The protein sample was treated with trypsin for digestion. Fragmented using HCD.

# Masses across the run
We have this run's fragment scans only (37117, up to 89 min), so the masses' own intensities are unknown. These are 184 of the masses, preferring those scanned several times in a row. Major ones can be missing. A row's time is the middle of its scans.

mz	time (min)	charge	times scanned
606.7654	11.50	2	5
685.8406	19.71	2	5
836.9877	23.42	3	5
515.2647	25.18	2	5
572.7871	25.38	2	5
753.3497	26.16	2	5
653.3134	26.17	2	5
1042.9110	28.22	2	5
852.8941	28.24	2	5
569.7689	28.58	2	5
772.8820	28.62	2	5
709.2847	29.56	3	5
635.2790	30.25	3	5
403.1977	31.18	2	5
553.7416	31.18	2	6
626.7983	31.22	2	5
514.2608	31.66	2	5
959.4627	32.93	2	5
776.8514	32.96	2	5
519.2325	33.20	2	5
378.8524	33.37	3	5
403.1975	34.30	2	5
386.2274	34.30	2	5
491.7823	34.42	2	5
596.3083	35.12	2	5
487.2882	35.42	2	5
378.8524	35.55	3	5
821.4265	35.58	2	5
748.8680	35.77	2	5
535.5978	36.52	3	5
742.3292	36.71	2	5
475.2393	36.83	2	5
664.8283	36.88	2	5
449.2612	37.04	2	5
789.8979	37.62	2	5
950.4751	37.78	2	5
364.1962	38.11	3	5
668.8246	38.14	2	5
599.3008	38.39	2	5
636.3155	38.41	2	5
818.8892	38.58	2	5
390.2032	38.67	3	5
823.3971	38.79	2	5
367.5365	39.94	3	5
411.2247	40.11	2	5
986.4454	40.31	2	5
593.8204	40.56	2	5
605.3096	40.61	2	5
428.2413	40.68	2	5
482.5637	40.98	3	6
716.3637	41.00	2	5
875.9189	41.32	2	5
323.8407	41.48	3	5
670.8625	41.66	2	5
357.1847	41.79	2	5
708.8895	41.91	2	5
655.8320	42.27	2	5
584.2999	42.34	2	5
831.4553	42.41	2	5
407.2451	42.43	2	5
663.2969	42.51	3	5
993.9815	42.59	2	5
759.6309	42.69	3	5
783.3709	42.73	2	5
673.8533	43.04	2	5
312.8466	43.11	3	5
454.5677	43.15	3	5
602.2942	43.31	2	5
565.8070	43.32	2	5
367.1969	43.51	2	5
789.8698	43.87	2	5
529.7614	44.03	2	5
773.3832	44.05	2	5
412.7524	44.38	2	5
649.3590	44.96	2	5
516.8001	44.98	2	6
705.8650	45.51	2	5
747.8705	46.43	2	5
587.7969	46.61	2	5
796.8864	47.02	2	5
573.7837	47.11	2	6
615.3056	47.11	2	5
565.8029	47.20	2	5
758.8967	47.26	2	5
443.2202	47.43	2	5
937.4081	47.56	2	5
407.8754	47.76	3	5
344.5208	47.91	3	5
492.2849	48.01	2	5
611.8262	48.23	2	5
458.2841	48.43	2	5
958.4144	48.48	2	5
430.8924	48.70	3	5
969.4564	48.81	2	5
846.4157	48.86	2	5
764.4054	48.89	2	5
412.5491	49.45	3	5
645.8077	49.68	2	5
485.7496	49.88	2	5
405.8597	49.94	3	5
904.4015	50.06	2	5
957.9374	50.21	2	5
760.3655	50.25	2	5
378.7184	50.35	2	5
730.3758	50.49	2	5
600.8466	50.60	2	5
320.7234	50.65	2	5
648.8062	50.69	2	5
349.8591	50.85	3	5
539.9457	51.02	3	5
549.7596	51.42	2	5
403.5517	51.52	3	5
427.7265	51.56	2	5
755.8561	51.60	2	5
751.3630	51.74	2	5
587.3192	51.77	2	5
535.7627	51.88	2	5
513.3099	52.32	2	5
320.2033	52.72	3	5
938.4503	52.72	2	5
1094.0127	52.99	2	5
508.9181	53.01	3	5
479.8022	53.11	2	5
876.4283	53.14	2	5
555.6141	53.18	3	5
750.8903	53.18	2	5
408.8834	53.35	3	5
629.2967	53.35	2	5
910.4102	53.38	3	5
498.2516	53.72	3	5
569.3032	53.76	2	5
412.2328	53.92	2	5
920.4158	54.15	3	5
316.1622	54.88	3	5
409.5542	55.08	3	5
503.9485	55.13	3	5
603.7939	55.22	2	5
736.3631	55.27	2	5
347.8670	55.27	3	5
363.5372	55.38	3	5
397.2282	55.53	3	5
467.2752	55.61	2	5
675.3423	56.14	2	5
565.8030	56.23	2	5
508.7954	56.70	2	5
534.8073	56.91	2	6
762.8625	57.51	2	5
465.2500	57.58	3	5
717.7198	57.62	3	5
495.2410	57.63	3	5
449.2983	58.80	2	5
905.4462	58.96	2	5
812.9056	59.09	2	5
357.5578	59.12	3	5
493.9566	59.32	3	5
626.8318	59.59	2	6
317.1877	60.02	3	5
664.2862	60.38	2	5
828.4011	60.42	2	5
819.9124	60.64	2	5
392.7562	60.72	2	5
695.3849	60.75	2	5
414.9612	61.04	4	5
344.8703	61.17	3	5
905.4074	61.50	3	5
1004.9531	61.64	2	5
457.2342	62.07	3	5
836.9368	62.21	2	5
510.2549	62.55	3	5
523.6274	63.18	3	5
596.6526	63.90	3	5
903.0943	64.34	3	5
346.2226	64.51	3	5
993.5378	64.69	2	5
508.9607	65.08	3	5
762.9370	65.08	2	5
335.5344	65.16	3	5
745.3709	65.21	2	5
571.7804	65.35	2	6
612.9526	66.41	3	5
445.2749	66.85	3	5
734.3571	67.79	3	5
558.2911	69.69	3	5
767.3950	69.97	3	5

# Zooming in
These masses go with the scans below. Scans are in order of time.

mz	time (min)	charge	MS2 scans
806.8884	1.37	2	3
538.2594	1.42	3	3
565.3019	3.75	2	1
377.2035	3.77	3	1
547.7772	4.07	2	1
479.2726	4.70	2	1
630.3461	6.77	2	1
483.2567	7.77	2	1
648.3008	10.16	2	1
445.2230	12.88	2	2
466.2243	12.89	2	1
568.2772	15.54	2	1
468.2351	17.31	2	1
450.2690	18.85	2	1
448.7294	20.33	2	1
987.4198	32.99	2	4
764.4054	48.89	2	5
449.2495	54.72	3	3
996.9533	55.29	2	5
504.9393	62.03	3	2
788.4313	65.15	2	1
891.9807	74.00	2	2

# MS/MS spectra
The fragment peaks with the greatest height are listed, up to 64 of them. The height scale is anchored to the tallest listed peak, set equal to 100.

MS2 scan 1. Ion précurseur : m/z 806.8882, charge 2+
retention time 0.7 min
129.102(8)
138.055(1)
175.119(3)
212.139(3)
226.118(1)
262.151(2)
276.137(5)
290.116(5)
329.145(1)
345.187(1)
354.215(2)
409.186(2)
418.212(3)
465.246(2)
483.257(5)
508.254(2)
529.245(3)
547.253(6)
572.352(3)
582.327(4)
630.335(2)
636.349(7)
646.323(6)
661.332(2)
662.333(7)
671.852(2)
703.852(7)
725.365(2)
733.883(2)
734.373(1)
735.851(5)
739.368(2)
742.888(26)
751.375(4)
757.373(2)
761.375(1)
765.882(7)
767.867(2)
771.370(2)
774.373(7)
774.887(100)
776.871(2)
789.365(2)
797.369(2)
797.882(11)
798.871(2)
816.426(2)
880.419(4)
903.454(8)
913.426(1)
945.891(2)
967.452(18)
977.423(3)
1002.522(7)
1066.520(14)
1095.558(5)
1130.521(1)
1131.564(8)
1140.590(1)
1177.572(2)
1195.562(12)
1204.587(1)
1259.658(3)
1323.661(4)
Annotated peaks:
m/z 175.119: y1
m/z 226.118: b3-CH4SO
m/z 262.151: y2
m/z 290.116: b3
m/z 345.187: y3-CH4SO
m/z 354.215: b4-CH4SO
m/z 409.186: y3
m/z 418.212: b4
m/z 483.257: b5-CH4SO
m/z 508.254: y4
m/z 529.245: b5-H2O
m/z 547.253: b5
m/z 572.352: y5-CH4SO
m/z 582.327: b6-CH4SO
m/z 630.335: y11-CH4SO++
m/z 636.349: y5
m/z 646.323: b6
m/z 662.333: y11++
m/z 703.852: y12-CH4SO++
m/z 735.851: y12++
m/z 739.368: y13-CH4SO++
m/z 751.375: y6
m/z 771.370: y13++
m/z 774.887: prec-CH4SO++
m/z 797.882: prec-H2O++
m/z 816.426: y7-CH4SO
m/z 880.419: y7
m/z 903.454: y8-CH4SO
m/z 913.426: b9-CH4SO
m/z 967.452: y8
m/z 977.423: b9
m/z 1002.522: y9-CH4SO
m/z 1066.520: y9
m/z 1131.564: y10-CH4SO
m/z 1140.590: b11-CH4SO
m/z 1195.562: y10
m/z 1204.587: b11
m/z 1259.658: y11-CH4SO
m/z 1323.661: y11
Leading candidate: AAM[+15.9949]KEVSEDKVM[+15.9949]SR
Assignment confidence: high

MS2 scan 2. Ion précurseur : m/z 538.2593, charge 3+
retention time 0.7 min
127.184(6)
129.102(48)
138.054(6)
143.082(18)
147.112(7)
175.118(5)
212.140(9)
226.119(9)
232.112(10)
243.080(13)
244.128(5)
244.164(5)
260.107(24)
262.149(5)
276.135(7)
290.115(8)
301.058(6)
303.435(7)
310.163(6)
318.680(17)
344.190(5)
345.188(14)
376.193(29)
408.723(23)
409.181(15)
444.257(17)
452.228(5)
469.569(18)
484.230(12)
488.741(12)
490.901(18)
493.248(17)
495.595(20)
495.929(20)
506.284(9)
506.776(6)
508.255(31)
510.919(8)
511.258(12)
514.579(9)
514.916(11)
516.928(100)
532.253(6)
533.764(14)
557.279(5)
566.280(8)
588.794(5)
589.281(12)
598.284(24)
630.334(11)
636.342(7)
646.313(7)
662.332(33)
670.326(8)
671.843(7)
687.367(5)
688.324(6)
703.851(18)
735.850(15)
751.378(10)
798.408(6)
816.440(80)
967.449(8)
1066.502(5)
Same neutral mass as scan 1, at another charge and at about the same time. Shared peaks include that scan's y3, y4, y5, y6, y8, y9, y11++ and y12++.
Annotated peaks:
m/z 143.082: b2
m/z 175.118: y1
m/z 226.119: b3-CH4SO
m/z 262.149: y2
m/z 290.115: b3
m/z 310.163: y5-NH3++
m/z 318.680: y5++
m/z 344.190: y6-CH4SO++
m/z 345.188: y3-CH4SO
m/z 376.193: y6++
m/z 409.181: y3
m/z 444.257: y4-CH4SO
m/z 452.228: y8-CH4SO++
m/z 484.230: y8++
m/z 490.901: y12+++
m/z 508.255: y4
m/z 514.579: y13+++
m/z 514.916: y13+++ M+1
m/z 516.928: prec-CH4SO+++
m/z 532.253: prec-H2O+++
m/z 533.764: y9++
m/z 589.281: y10-H2O++
m/z 598.284: y10++
m/z 630.334: y11-CH4SO++
m/z 636.342: y5
m/z 646.313: b6
m/z 662.332: y11++
m/z 703.851: y12-CH4SO++
m/z 735.850: y12++
m/z 751.378: y6
m/z 967.449: y8
m/z 1066.502: y9
Leading candidate: AAM[+15.9949]KEVSEDKVM[+15.9949]SR
Assignment confidence: high

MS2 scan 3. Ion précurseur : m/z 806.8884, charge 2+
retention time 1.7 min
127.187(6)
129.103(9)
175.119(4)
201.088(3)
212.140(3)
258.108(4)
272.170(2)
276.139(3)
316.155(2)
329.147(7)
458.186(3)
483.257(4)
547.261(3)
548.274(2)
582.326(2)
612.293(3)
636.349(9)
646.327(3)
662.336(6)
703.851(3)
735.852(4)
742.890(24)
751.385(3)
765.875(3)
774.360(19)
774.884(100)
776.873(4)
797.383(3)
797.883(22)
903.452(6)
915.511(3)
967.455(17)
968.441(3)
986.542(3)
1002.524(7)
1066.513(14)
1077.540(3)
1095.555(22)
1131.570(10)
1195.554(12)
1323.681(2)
Same precursor as scan 1. Shared peaks include scan 1's y5, y6, y8, y9, y10, y11, y11++ and y12++.
Annotated peaks:
m/z 175.119: y1
m/z 483.257: b5-CH4SO
m/z 547.261: b5
m/z 582.326: b6-CH4SO
m/z 636.349: y5
m/z 646.327: b6
m/z 662.336: y11++
m/z 703.851: y12-CH4SO++
m/z 735.852: y12++
m/z 751.385: y6
m/z 797.883: prec-H2O++
m/z 903.452: y8-CH4SO
m/z 967.455: y8
m/z 1002.524: y9-CH4SO
m/z 1066.513: y9
m/z 1131.570: y10-CH4SO
m/z 1195.554: y10
m/z 1323.681: y11
Leading candidate: AAM[+15.9949]KEVSEDKVM[+15.9949]SR
Assignment confidence: high

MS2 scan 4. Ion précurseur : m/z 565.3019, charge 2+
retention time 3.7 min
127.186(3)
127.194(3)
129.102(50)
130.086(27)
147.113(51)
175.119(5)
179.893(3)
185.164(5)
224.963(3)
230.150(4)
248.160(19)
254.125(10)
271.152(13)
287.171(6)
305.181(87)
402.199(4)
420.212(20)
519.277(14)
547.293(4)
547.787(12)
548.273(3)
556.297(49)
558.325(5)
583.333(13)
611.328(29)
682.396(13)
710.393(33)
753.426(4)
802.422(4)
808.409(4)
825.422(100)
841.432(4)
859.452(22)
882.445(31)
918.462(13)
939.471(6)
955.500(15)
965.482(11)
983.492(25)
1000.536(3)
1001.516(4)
Annotated peaks:
m/z 129.102: y1-H2O
m/z 130.086: y1-NH3
m/z 147.113: y1
m/z 230.150: y2-H2O
m/z 248.160: y2
m/z 254.125: b2-NH3
m/z 271.152: b2
m/z 287.171: y3-H2O
m/z 305.181: y3
m/z 402.199: y4-H2O
m/z 420.212: y4
m/z 519.277: y5
m/z 556.297: prec-H2O++
m/z 583.333: a6
m/z 611.328: b6
m/z 682.396: a7
m/z 710.393: b7
m/z 802.422: y8
m/z 825.422: b8
m/z 841.432: y9-H2O
m/z 859.452: y9
m/z 882.445: b9
m/z 955.500: a10
m/z 965.482: b10-H2O
m/z 983.492: b10
Leading candidate: NRGPSVVDGTK
Assignment confidence: high

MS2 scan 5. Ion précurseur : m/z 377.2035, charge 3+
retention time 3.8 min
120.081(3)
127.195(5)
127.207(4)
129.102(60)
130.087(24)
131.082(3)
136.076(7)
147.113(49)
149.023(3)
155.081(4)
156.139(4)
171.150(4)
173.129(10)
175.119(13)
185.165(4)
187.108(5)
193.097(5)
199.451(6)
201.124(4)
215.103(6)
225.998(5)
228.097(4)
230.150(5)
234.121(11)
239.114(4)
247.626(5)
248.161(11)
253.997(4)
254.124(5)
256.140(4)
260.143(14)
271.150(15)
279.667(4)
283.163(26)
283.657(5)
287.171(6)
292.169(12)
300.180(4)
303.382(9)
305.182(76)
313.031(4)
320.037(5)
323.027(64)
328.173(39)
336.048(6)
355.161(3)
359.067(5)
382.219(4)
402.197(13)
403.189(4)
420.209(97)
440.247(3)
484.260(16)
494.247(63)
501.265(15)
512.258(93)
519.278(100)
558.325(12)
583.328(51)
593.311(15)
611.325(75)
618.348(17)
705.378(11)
Same neutral mass as scan 4, at another charge and at about the same time. The peaks in common include that scan's b2, b6, y1, y2, y3, y4 and y5.
Annotated peaks:
m/z 129.102: y1-H2O
m/z 130.087: y1-NH3
m/z 147.113: y1
m/z 155.081: internal-GP
m/z 187.108: internal-SV
m/z 215.103: internal-VD
m/z 230.150: y2-H2O
m/z 247.626: b5-H2O++
m/z 248.161: y2
m/z 254.124: b2-NH3
m/z 260.143: y5++
m/z 271.150: b2
m/z 287.171: y3-H2O
m/z 300.180: a3
m/z 305.182: y3
m/z 328.173: b3
m/z 402.197: y4-H2O
m/z 420.209: y4
m/z 484.260: a5
m/z 494.247: b5-H2O
m/z 501.265: y5-H2O
m/z 512.258: b5
m/z 519.278: y5
m/z 583.328: a6
m/z 593.311: b6-H2O
m/z 611.325: b6
m/z 618.348: y6
m/z 705.378: y7
Leading candidate: NRGPSVVDGTK
Assignment confidence: high

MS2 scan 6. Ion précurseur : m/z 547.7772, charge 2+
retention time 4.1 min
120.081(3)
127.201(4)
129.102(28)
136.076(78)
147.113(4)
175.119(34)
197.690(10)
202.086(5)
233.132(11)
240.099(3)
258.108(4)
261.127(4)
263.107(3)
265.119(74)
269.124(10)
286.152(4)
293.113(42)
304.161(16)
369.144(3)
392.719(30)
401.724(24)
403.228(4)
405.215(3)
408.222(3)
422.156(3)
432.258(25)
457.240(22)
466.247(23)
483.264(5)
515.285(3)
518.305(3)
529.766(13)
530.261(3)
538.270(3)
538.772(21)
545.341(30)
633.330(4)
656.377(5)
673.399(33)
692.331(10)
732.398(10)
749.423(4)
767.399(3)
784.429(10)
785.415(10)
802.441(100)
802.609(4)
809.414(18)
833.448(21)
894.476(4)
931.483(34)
Annotated peaks:
m/z 136.076: immonium Y
m/z 175.119: y1
m/z 240.099: internal-EQ-H2O
m/z 258.108: internal-EQ
m/z 265.119: a2
m/z 286.152: y2-H2O
m/z 293.113: b2
m/z 304.161: y2
m/z 392.719: y6-H2O++
m/z 401.724: y6++
m/z 422.156: b3
m/z 432.258: y3
m/z 457.240: y7-H2O++
m/z 466.247: y7++
m/z 538.772: prec-H2O++
m/z 545.341: y4
m/z 656.377: y5-NH3
m/z 673.399: y5
m/z 784.429: y6-H2O
m/z 785.415: y6-NH3
m/z 802.441: y6
m/z 931.483: y7
Leading candidate: YEEQLKER
Assignment confidence: high
Likely interfering peptide: M[+15.9949]LTVDQSKR [z=2] - b2 261.127, y4 518.305, y5 633.330, y6 732.398, y7 833.448

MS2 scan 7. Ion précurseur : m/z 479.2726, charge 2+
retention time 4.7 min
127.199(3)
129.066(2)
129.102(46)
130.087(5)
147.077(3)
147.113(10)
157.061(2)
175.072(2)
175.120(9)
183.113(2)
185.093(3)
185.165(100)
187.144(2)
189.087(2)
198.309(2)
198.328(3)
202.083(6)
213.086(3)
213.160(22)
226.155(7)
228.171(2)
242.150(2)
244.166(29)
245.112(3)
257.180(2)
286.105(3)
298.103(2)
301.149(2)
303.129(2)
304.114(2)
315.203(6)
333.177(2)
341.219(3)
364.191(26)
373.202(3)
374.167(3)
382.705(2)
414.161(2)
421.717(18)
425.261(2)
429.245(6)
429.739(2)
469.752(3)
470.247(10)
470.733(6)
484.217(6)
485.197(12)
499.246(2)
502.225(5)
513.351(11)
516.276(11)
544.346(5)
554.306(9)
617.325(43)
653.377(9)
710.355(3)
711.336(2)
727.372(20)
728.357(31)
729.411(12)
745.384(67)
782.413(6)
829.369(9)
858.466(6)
Annotated peaks:
m/z 129.102: y1-H2O
m/z 130.087: y1-NH3
m/z 147.113: y1
m/z 185.165: a2
m/z 189.087: internal-TS
m/z 202.083: internal-SN
m/z 213.160: b2
m/z 226.155: y2-H2O
m/z 242.150: internal-IQ
m/z 244.166: y2
m/z 303.129: internal-TSN
m/z 315.203: y3
m/z 341.219: b3
m/z 364.191: y7-H2O++
m/z 374.167: internal-TSNA
m/z 429.245: y4
m/z 429.739: y8++
m/z 499.246: y5-NH3
m/z 516.276: y5
m/z 617.325: y6
m/z 727.372: y7-H2O
m/z 728.357: y7-NH3
m/z 745.384: y7
m/z 858.466: y8
Leading candidate: VIQTSNAPK
Assignment confidence: high

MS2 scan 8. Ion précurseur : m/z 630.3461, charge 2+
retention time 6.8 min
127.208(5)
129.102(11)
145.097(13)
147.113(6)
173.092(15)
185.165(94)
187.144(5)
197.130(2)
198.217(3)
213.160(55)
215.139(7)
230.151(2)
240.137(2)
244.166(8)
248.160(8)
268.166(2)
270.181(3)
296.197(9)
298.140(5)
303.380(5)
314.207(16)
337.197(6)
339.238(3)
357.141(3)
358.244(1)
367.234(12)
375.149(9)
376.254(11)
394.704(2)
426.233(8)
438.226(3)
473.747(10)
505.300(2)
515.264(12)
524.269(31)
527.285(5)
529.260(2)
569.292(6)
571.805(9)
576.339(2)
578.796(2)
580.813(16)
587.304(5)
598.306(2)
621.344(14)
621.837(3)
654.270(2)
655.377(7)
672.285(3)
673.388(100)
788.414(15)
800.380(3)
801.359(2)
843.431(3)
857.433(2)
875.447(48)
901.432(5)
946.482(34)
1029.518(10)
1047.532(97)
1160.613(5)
Annotated peaks:
m/z 129.102: y1-H2O
m/z 145.097: internal-TA-CO
m/z 147.113: y1
m/z 173.092: internal-TA
m/z 185.165: a2
m/z 187.144: internal-LT-CO
m/z 197.130: internal-LT-H2O
m/z 213.160: b2
m/z 215.139: internal-LT
m/z 230.151: y2-H2O
m/z 248.160: y2
m/z 296.197: b3-H2O
m/z 298.140: internal-PAE
m/z 314.207: b3
m/z 337.197: y6++
m/z 358.244: y3-H2O
m/z 367.234: b4-H2O
m/z 375.149: internal-TASD
m/z 376.254: y3
m/z 426.233: internal-PAEK
m/z 438.226: y8++
m/z 473.747: y9++
m/z 505.300: y4
m/z 515.264: y10-H2O++
m/z 524.269: y10++
m/z 527.285: internal-PAEKT
m/z 569.292: b6-H2O
m/z 571.805: y11-H2O++
m/z 576.339: y5
m/z 580.813: y11++
m/z 587.304: b6
m/z 621.344: prec-H2O++
m/z 621.837: prec-NH3++
m/z 655.377: y6-H2O
m/z 673.388: y6
m/z 788.414: y7
m/z 857.433: y8-H2O
m/z 875.447: y8
m/z 946.482: y9
m/z 1029.518: y10-H2O
m/z 1047.532: y10
m/z 1160.613: y11
Leading candidate: VLTASDPAEKTK
Assignment confidence: high

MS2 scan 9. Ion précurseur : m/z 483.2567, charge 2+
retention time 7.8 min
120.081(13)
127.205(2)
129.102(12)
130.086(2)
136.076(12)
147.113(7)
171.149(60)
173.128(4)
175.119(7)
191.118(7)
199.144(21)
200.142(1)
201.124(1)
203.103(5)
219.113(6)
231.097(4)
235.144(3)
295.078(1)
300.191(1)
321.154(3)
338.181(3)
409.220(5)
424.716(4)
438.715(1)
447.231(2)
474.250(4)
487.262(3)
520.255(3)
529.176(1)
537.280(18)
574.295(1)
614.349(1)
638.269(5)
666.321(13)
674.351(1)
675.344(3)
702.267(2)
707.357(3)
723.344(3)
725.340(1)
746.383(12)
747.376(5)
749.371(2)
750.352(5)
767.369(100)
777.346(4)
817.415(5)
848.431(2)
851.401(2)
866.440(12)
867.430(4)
Annotated peaks:
m/z 136.076: immonium Y
m/z 171.149: a2
m/z 173.128: internal-VT-CO
m/z 175.119: y1
m/z 199.144: b2
m/z 201.124: internal-VT
m/z 203.103: internal-TE-CO
m/z 231.097: internal-TE
m/z 300.191: b3
m/z 321.154: y2-NH3
m/z 338.181: y2
m/z 409.220: y3
m/z 424.716: y7-H2O++
m/z 474.250: prec-H2O++
m/z 520.255: y4-NH3
m/z 537.280: y4
m/z 666.321: y5
m/z 767.369: y6
m/z 848.431: y7-H2O
m/z 866.440: y7
Leading candidate: VVTEQAYR
Assignment confidence: high

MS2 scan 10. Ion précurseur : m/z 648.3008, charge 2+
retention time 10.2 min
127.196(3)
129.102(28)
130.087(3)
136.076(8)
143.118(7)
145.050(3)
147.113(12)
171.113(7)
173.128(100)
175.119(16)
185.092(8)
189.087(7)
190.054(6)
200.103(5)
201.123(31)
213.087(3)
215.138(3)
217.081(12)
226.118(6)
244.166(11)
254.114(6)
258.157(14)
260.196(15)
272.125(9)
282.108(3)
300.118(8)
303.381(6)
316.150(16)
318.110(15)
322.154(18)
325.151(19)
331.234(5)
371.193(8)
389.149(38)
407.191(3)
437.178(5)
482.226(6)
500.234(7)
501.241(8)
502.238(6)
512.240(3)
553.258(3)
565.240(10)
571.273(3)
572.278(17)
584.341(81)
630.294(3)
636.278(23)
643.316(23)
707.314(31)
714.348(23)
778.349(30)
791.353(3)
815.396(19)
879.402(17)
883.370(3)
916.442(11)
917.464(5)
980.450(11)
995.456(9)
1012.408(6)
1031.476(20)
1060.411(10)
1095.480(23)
Annotated peaks:
m/z 173.128: a2
m/z 175.119: y1
m/z 201.123: b2
m/z 258.157: y2-CH4SO
m/z 316.150: b3
m/z 322.154: y2
m/z 437.178: y3
m/z 500.234: b5-H2O
m/z 501.241: y4-CH4SO
m/z 565.240: y4
m/z 571.273: b6-H2O
m/z 572.278: y5-CH4SO
m/z 636.278: y5
m/z 643.316: y6-CH4SO
m/z 707.314: y6
m/z 714.348: y7-CH4SO
m/z 778.349: y7
m/z 815.396: y8-CH4SO
m/z 879.402: y8
m/z 980.450: y9
m/z 1031.476: y10-CH4SO
m/z 1095.480: y10
Leading candidate: SIDTTAAAQDM[+15.9949]R
Assignment confidence: high

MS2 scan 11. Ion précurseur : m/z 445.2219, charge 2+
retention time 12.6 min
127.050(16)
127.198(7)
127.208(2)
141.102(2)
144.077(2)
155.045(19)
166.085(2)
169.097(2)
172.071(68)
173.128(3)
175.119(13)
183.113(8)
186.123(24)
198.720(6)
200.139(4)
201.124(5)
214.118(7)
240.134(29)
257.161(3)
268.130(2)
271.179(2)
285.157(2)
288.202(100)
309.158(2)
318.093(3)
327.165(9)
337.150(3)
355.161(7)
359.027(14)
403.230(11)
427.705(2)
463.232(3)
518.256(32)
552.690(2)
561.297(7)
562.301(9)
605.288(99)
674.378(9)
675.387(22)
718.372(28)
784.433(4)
Annotated peaks:
m/z 144.077: a2
m/z 155.045: b2-NH3
m/z 172.071: b2
m/z 173.128: internal-IS-CO
m/z 175.119: y1
m/z 183.113: internal-IS-H2O
m/z 201.124: internal-IS
m/z 257.161: a3
m/z 268.130: b3-NH3
m/z 271.179: y2-NH3
m/z 285.157: b3
m/z 288.202: y2
m/z 318.093: internal-SDD
m/z 355.161: b4-NH3
m/z 403.230: y3
m/z 518.256: y4
m/z 605.288: y5
m/z 718.372: y6
Leading candidate: GNISDDIR
Assignment confidence: high

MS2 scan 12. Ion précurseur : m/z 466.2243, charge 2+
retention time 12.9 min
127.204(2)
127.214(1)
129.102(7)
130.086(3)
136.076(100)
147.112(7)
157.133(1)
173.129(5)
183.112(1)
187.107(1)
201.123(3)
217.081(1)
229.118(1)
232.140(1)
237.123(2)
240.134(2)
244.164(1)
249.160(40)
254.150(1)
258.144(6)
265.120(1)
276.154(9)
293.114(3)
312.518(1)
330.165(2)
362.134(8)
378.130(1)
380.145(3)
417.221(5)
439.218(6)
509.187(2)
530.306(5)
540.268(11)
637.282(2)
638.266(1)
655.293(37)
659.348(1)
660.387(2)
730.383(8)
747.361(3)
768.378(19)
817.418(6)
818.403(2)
Annotated peaks:
m/z 129.102: y1-H2O
m/z 130.086: y1-NH3
m/z 136.076: immonium Y
m/z 147.112: y1
m/z 217.081: internal-DT
m/z 229.118: internal-LD
m/z 237.123: internal-TY-CO
m/z 249.160: a2
m/z 258.144: y2-H2O
m/z 265.120: internal-TY
m/z 276.154: y2
m/z 293.114: internal-YE
m/z 330.165: internal-LDT
m/z 362.134: internal-DTY-H2O
m/z 380.145: internal-DTY
m/z 439.218: y3
m/z 509.187: internal-DTYE
m/z 540.268: y4
m/z 637.282: y5-H2O
m/z 638.266: y5-NH3
m/z 655.293: y5
m/z 768.378: y6
Leading candidate: YLDTYEK
Assignment confidence: high
Likely interfering peptide: LSAELANGR [z=2] - b2 201.123, y2 232.140, y4 417.221, y5 530.306, y6 659.348, y7 730.383, y8 817.418

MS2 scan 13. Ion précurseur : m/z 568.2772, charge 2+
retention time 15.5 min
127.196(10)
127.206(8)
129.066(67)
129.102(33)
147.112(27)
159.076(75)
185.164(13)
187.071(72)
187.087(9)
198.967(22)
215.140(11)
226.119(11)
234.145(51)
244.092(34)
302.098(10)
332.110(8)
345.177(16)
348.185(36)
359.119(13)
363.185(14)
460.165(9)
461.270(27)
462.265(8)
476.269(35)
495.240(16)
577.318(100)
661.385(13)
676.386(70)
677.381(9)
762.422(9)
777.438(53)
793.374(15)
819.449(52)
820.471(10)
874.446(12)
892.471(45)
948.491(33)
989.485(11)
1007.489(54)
Annotated peaks:
m/z 129.066: b2
m/z 129.102: y1-H2O
m/z 147.112: y1
m/z 159.076: internal-AD-CO
m/z 187.071: internal-AD
m/z 215.140: internal-TL
m/z 234.145: y2
m/z 244.092: b3
m/z 302.098: internal-ADD
m/z 332.110: internal-DDT
m/z 345.177: y3-H2O
m/z 359.119: b4
m/z 363.185: y3
m/z 460.165: b5
m/z 476.269: y4
m/z 495.240: y9-H2O++
m/z 577.318: y5
m/z 676.386: y6
m/z 777.438: y7
m/z 874.446: y8-H2O
m/z 989.485: y9-H2O
m/z 1007.489: y9
Leading candidate: GADDTVTLESK
Assignment confidence: high

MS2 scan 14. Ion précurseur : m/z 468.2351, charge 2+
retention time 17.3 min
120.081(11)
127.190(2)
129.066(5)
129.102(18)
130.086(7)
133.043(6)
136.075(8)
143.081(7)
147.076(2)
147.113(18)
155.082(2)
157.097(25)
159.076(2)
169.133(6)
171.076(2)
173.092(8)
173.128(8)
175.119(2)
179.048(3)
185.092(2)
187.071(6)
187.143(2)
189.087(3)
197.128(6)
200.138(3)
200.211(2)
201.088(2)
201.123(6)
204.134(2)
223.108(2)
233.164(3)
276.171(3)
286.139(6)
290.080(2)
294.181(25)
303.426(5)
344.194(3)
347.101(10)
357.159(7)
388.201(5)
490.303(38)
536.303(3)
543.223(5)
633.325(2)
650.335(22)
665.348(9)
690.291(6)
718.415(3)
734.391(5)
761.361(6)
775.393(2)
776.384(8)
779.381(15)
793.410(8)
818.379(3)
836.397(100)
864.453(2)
Annotated peaks:
m/z 120.081: immonium F
m/z 129.102: a2
m/z 130.086: y1-NH3
m/z 133.043: immonium C(cam)
m/z 147.113: y1
m/z 157.097: b2
m/z 159.076: internal-GE-CO
m/z 169.133: internal-PV-CO
m/z 187.071: internal-GE
m/z 197.128: internal-PV
m/z 276.171: y2-H2O
m/z 286.139: b3
m/z 290.080: internal-EC[+57.0215]
m/z 294.181: y2
m/z 344.194: internal-PVF
m/z 347.101: internal-GEC[+57.0215]
m/z 357.159: internal-C[+57.0215]PV
m/z 490.303: y4
m/z 543.223: b5
m/z 650.335: y5
m/z 761.361: y6-H2O
m/z 779.381: y6
m/z 818.379: y7-H2O
m/z 836.397: y7
Leading candidate: VGEC[+57.0215]PVFK
Assignment confidence: high

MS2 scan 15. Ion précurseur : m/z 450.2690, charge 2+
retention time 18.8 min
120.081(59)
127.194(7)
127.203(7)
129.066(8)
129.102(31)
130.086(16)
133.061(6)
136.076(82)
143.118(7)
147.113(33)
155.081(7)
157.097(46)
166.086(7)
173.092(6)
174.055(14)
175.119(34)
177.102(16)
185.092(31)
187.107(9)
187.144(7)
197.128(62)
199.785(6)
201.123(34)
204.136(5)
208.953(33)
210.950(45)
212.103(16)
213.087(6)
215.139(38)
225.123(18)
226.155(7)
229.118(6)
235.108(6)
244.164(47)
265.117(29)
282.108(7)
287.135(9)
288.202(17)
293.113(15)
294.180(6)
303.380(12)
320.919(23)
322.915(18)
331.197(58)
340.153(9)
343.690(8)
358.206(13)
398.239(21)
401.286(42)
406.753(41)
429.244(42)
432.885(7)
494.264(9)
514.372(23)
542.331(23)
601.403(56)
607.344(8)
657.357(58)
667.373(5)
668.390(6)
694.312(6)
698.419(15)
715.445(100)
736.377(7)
Annotated peaks:
m/z 157.097: a2
m/z 175.119: y1
m/z 185.092: b2
m/z 282.108: b3-NH3
m/z 288.202: y2
m/z 398.239: y7-NH3++
m/z 401.286: y3
m/z 406.753: y7++
m/z 514.372: y4
m/z 601.403: y5
m/z 698.419: y6-NH3
m/z 715.445: y6
Leading candidate: SPNSIIIR
Assignment confidence: high

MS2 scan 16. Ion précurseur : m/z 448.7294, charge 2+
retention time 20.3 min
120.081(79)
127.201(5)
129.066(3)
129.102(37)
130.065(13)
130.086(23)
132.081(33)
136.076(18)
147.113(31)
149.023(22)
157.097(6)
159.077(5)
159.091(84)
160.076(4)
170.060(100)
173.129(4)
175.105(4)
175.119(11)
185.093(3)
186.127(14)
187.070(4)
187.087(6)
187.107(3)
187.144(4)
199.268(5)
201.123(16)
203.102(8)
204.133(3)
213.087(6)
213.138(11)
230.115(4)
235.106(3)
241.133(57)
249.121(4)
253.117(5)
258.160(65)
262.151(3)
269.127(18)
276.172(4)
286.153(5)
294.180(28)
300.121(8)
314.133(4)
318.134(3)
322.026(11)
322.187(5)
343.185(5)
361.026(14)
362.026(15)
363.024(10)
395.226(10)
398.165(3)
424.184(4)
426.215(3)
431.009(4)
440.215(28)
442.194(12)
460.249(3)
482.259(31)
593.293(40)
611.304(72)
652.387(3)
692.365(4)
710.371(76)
Annotated peaks:
m/z 120.081: immonium F
m/z 129.102: y1-H2O
m/z 130.086: y1-NH3
m/z 147.113: y1
m/z 159.091: immonium W
m/z 249.121: internal-TF
m/z 258.160: a2
m/z 276.172: y2-H2O
m/z 286.153: b2
m/z 294.180: y2
m/z 395.226: y3
m/z 440.215: prec-NH3++
m/z 482.259: y4
m/z 593.293: y5-H2O
m/z 611.304: y5
m/z 692.365: y6-H2O
m/z 710.371: y6
Leading candidate: WVESTFK
Assignment confidence: high

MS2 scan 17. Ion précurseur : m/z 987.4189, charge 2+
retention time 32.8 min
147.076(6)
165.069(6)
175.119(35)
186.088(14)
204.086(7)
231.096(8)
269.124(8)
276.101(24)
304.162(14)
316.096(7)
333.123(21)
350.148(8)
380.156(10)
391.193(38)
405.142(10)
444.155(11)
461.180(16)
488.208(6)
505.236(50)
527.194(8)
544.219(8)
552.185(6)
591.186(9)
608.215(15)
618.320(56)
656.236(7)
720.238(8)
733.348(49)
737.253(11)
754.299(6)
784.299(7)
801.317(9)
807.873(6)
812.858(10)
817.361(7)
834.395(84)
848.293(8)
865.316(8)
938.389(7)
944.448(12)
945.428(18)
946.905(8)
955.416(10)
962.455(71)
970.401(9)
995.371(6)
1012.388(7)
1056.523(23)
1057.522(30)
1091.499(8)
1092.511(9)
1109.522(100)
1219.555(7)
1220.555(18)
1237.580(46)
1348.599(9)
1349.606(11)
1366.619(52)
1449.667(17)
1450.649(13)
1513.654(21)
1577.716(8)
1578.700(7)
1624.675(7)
Annotated peaks:
m/z 175.119: y1
m/z 186.088: b2
m/z 269.124: b3-CH4SO
m/z 276.101: internal-M[+15.9949]Q
m/z 304.162: y2
m/z 316.096: b3-NH3
m/z 333.123: b3
m/z 391.193: y3
m/z 405.142: internal-QM[+15.9949]E
m/z 444.155: b4-NH3
m/z 461.180: b4
m/z 488.208: y4-NH3
m/z 505.236: y4
m/z 544.219: b5-CH4SO
m/z 591.186: b5-NH3
m/z 608.215: b5
m/z 618.320: y5
m/z 720.238: b6-NH3
m/z 733.348: y6
m/z 737.253: b6
m/z 801.317: b7-CH4SO
m/z 817.361: y7-NH3
m/z 834.395: y7
m/z 848.293: b7-NH3
m/z 865.316: b7
m/z 944.448: y8-H2O
m/z 945.428: y8-NH3
m/z 955.416: prec-CH4SO++
m/z 962.455: y8
m/z 1012.388: b8
m/z 1109.522: y9
m/z 1220.555: y10-NH3
m/z 1237.580: y10
m/z 1349.606: y11-NH3
m/z 1366.619: y11
m/z 1449.667: y12-CH4SO
m/z 1513.654: y12
m/z 1577.716: y13-CH4SO
Leading candidate: ANM[+15.9949]QM[+15.9949]EQFQTDLNSER
Assignment confidence: high

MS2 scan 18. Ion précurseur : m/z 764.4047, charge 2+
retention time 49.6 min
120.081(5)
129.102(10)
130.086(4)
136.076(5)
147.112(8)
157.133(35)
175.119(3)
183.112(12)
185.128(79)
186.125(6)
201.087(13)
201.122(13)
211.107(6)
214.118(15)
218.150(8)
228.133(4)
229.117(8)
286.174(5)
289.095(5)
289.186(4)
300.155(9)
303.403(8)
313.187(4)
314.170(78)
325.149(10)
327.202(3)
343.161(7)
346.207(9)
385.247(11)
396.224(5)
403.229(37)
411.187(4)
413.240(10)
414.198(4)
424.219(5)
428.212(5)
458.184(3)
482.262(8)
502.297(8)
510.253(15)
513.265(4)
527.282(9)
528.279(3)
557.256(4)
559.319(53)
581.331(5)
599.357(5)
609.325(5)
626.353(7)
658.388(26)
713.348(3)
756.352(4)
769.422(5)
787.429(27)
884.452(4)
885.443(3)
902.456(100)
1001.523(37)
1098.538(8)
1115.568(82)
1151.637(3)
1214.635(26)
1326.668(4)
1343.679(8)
Annotated peaks:
m/z 129.102: y1-H2O
m/z 130.086: y1-NH3
m/z 147.112: y1
m/z 157.133: a2
m/z 185.128: b2
m/z 186.125: internal-VN-CO
m/z 201.087: internal-AE
m/z 201.122: y2-NH3
m/z 211.107: internal-EV-H2O
m/z 214.118: internal-VN
m/z 218.150: y2
m/z 229.117: internal-EV
m/z 286.174: a3
m/z 289.186: y3
m/z 300.155: internal-AEV
m/z 313.187: internal-VNV
m/z 314.170: b3
m/z 325.149: internal-EVN-H2O
m/z 343.161: internal-EVN
m/z 346.207: y4
m/z 403.229: y5
m/z 413.240: b4
m/z 414.198: internal-AEVN
m/z 428.212: internal-VNVD
m/z 458.184: internal-NVDE
m/z 502.297: y6
m/z 510.253: b5-NH3
m/z 527.282: b5
m/z 559.319: y7
m/z 609.325: b6-NH3
m/z 626.353: b6
m/z 658.388: y8
m/z 769.422: y9-H2O
m/z 787.429: y9
m/z 884.452: y10-H2O
m/z 902.456: y10
m/z 1001.523: y11
m/z 1098.538: y12-NH3
m/z 1115.568: y12
m/z 1214.635: y13
m/z 1343.679: y14
Leading candidate: LAEVNVDEVGVGGAAK
Assignment confidence: high

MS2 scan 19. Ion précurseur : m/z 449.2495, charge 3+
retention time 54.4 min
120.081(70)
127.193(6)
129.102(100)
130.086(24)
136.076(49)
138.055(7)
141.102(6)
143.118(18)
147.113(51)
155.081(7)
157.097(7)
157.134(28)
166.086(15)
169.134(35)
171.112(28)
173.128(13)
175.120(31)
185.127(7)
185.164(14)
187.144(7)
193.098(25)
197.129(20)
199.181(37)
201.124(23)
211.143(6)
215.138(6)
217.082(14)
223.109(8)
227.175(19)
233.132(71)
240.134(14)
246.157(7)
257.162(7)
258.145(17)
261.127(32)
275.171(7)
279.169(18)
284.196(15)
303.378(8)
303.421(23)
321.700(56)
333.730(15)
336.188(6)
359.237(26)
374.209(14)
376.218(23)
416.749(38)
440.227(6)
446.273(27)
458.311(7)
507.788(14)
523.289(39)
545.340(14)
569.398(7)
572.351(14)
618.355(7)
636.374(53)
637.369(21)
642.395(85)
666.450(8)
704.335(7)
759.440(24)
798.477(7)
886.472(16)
Annotated peaks: -
Leading candidate: none found

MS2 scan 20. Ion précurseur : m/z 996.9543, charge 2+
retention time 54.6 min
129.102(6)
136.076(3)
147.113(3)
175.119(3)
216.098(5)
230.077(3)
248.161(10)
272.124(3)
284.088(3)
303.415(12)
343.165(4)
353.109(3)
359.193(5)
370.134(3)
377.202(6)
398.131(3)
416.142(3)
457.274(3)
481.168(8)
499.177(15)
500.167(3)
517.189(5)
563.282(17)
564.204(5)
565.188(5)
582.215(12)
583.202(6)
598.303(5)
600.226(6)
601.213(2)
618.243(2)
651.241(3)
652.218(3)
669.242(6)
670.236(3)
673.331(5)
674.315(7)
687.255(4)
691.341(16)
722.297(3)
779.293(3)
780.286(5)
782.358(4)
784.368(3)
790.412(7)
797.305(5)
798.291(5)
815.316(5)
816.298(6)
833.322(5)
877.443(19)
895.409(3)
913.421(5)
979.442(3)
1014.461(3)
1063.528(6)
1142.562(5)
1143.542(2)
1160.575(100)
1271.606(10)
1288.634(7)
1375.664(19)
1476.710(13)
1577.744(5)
Annotated peaks:
m/z 129.102: y1-H2O
m/z 147.113: y1
m/z 216.098: internal-NT
m/z 230.077: internal-DN
m/z 248.161: y2
m/z 284.088: b3-H2O
m/z 359.193: y3-H2O
m/z 377.202: y3
m/z 398.131: b4-H2O
m/z 416.142: b4
m/z 499.177: b5-H2O
m/z 500.167: b5-NH3
m/z 517.189: b5
m/z 563.282: y4
m/z 598.303: internal-PWSVQ
m/z 600.226: b6-H2O
m/z 601.213: b6-NH3
m/z 618.243: b6
m/z 673.331: y5-H2O
m/z 674.315: y5-NH3
m/z 687.255: b7-H2O
m/z 691.341: y5
m/z 790.412: y6
m/z 815.316: b8-H2O
m/z 816.298: b8-NH3
m/z 833.322: b8
m/z 877.443: y7
m/z 895.409: y15-NH3++
m/z 1063.528: y8
m/z 1142.562: y9-H2O
m/z 1143.542: y9-NH3
m/z 1160.575: y9
m/z 1271.606: y10-NH3
m/z 1288.634: y10
m/z 1375.664: y11
m/z 1476.710: y12
Leading candidate: EGDNTTSQPWSVQWETK
Assignment confidence: high

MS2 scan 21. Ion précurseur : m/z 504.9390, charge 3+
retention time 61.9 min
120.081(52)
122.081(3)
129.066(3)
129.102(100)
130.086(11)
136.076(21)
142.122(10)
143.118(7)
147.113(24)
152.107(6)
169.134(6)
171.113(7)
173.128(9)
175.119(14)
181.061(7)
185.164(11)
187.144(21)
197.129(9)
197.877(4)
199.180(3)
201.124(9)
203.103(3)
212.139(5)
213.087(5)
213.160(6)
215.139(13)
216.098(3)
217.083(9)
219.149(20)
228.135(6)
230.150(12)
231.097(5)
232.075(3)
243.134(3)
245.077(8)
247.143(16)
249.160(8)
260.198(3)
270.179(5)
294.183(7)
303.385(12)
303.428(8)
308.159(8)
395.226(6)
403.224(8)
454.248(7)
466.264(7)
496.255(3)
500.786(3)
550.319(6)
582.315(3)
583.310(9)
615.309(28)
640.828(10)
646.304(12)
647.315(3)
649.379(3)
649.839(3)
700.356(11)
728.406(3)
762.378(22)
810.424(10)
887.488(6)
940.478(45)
Annotated peaks:
m/z 120.081: immonium F
m/z 129.102: y1-H2O
m/z 130.086: y1-NH3
m/z 136.076: immonium Y
m/z 147.113: y1
m/z 187.144: a2
m/z 197.129: b2-H2O
m/z 215.139: b2
m/z 294.183: y2
m/z 395.226: y3
m/z 466.264: y4
m/z 640.828: y11-H2O++
m/z 649.839: y11++
m/z 700.356: y12++
m/z 728.406: y6
m/z 940.478: y8
Leading candidate: LTETKPDYVATFK
Assignment confidence: high

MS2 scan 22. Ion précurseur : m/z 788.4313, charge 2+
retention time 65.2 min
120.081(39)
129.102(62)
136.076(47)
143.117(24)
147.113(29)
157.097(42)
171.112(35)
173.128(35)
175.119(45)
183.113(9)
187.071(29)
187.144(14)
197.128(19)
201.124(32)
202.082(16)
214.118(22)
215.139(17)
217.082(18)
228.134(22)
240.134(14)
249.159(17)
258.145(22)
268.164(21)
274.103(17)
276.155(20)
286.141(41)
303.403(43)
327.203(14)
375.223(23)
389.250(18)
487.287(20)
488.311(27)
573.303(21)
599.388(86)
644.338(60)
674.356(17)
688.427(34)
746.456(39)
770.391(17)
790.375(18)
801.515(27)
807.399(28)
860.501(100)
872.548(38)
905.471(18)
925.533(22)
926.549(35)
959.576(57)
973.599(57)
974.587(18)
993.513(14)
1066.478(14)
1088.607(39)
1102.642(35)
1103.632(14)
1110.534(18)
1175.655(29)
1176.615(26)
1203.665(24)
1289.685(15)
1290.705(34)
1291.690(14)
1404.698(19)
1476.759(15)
Annotated peaks:
m/z 129.102: a2
m/z 147.113: y1
m/z 157.097: b2
m/z 258.145: a3
m/z 274.103: internal-GES
m/z 276.155: y2
m/z 286.141: b3
m/z 375.223: y3
m/z 488.311: y4
m/z 688.427: y6
m/z 801.515: y7
m/z 872.548: y8
m/z 973.599: y9
m/z 1102.642: y10
m/z 1203.665: y11
m/z 1290.705: y12
m/z 1476.759: y14
Leading candidate: VGESTETALTVLVEK
Assignment confidence: high

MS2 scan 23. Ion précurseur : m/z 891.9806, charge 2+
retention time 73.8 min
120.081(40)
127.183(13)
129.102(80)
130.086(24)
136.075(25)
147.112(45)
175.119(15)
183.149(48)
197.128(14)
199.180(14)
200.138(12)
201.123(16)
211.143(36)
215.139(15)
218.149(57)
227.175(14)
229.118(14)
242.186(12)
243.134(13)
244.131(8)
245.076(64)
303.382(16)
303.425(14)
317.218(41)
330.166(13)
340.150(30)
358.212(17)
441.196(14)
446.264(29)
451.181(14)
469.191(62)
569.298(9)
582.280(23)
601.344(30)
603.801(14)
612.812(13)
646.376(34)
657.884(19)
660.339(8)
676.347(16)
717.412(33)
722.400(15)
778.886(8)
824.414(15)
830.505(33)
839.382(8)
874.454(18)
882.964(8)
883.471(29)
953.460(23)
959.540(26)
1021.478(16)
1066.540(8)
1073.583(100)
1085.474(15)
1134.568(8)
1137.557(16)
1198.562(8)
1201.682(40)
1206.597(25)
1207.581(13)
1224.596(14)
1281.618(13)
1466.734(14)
Annotated peaks:
m/z 129.102: y1-H2O
m/z 130.086: y1-NH3
m/z 147.112: y1
m/z 197.128: a2
m/z 200.138: y2-H2O
m/z 201.123: y2-NH3
m/z 215.139: internal-EL-CO
m/z 218.149: y2
m/z 229.118: internal-LD
m/z 242.186: internal-LK
m/z 243.134: internal-EL
m/z 245.076: internal-DE
m/z 317.218: y3
m/z 330.166: internal-SLE
m/z 340.150: b3
m/z 441.196: a4
m/z 446.264: y4
m/z 451.181: b4-H2O
m/z 469.191: b4
m/z 569.298: b10++
m/z 582.280: b5
m/z 601.344: y11++
m/z 603.801: b11-H2O++
m/z 612.812: b11++
m/z 646.376: y6
m/z 657.884: y12++
m/z 660.339: b12-H2O++
m/z 717.412: y7
m/z 722.400: y13++
m/z 824.414: b7
m/z 830.505: y8
m/z 882.964: prec-H2O++
m/z 883.471: prec-NH3++
m/z 953.460: b8
m/z 959.540: y9
m/z 1066.540: b9
m/z 1073.583: y10
m/z 1201.682: y11
m/z 1206.597: b11-H2O
m/z 1207.581: b11-NH3
m/z 1224.596: b11
m/z 1466.734: b13
Leading candidate: [-17.0265]-QLDELKNELASLEVAK
Assignment confidence: high

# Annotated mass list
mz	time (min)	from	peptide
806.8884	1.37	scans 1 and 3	AAM[+15.9949]KEVSEDKVM[+15.9949]SR
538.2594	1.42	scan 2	AAM[+15.9949]KEVSEDKVM[+15.9949]SR
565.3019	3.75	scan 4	NRGPSVVDGTK
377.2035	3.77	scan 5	NRGPSVVDGTK
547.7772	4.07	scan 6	YEEQLKER
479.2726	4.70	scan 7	VIQTSNAPK
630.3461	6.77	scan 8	VLTASDPAEKTK
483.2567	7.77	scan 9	VVTEQAYR
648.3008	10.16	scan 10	SIDTTAAAQDM[+15.9949]R
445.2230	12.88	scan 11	GNISDDIR
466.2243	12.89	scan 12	YLDTYEK
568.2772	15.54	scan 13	GADDTVTLESK
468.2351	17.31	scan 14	VGEC[+57.0215]PVFK
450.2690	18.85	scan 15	SPNSIIIR
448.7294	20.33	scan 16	WVESTFK
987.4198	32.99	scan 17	ANM[+15.9949]QM[+15.9949]EQFQTDLNSER
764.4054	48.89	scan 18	LAEVNVDEVGVGGAAK
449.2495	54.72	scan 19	no label
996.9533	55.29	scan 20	EGDNTTSQPWSVQWETK
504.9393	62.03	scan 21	LTETKPDYVATFK
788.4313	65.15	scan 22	VGESTETALTVLVEK
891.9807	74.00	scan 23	[-17.0265]-QLDELKNELASLEVAK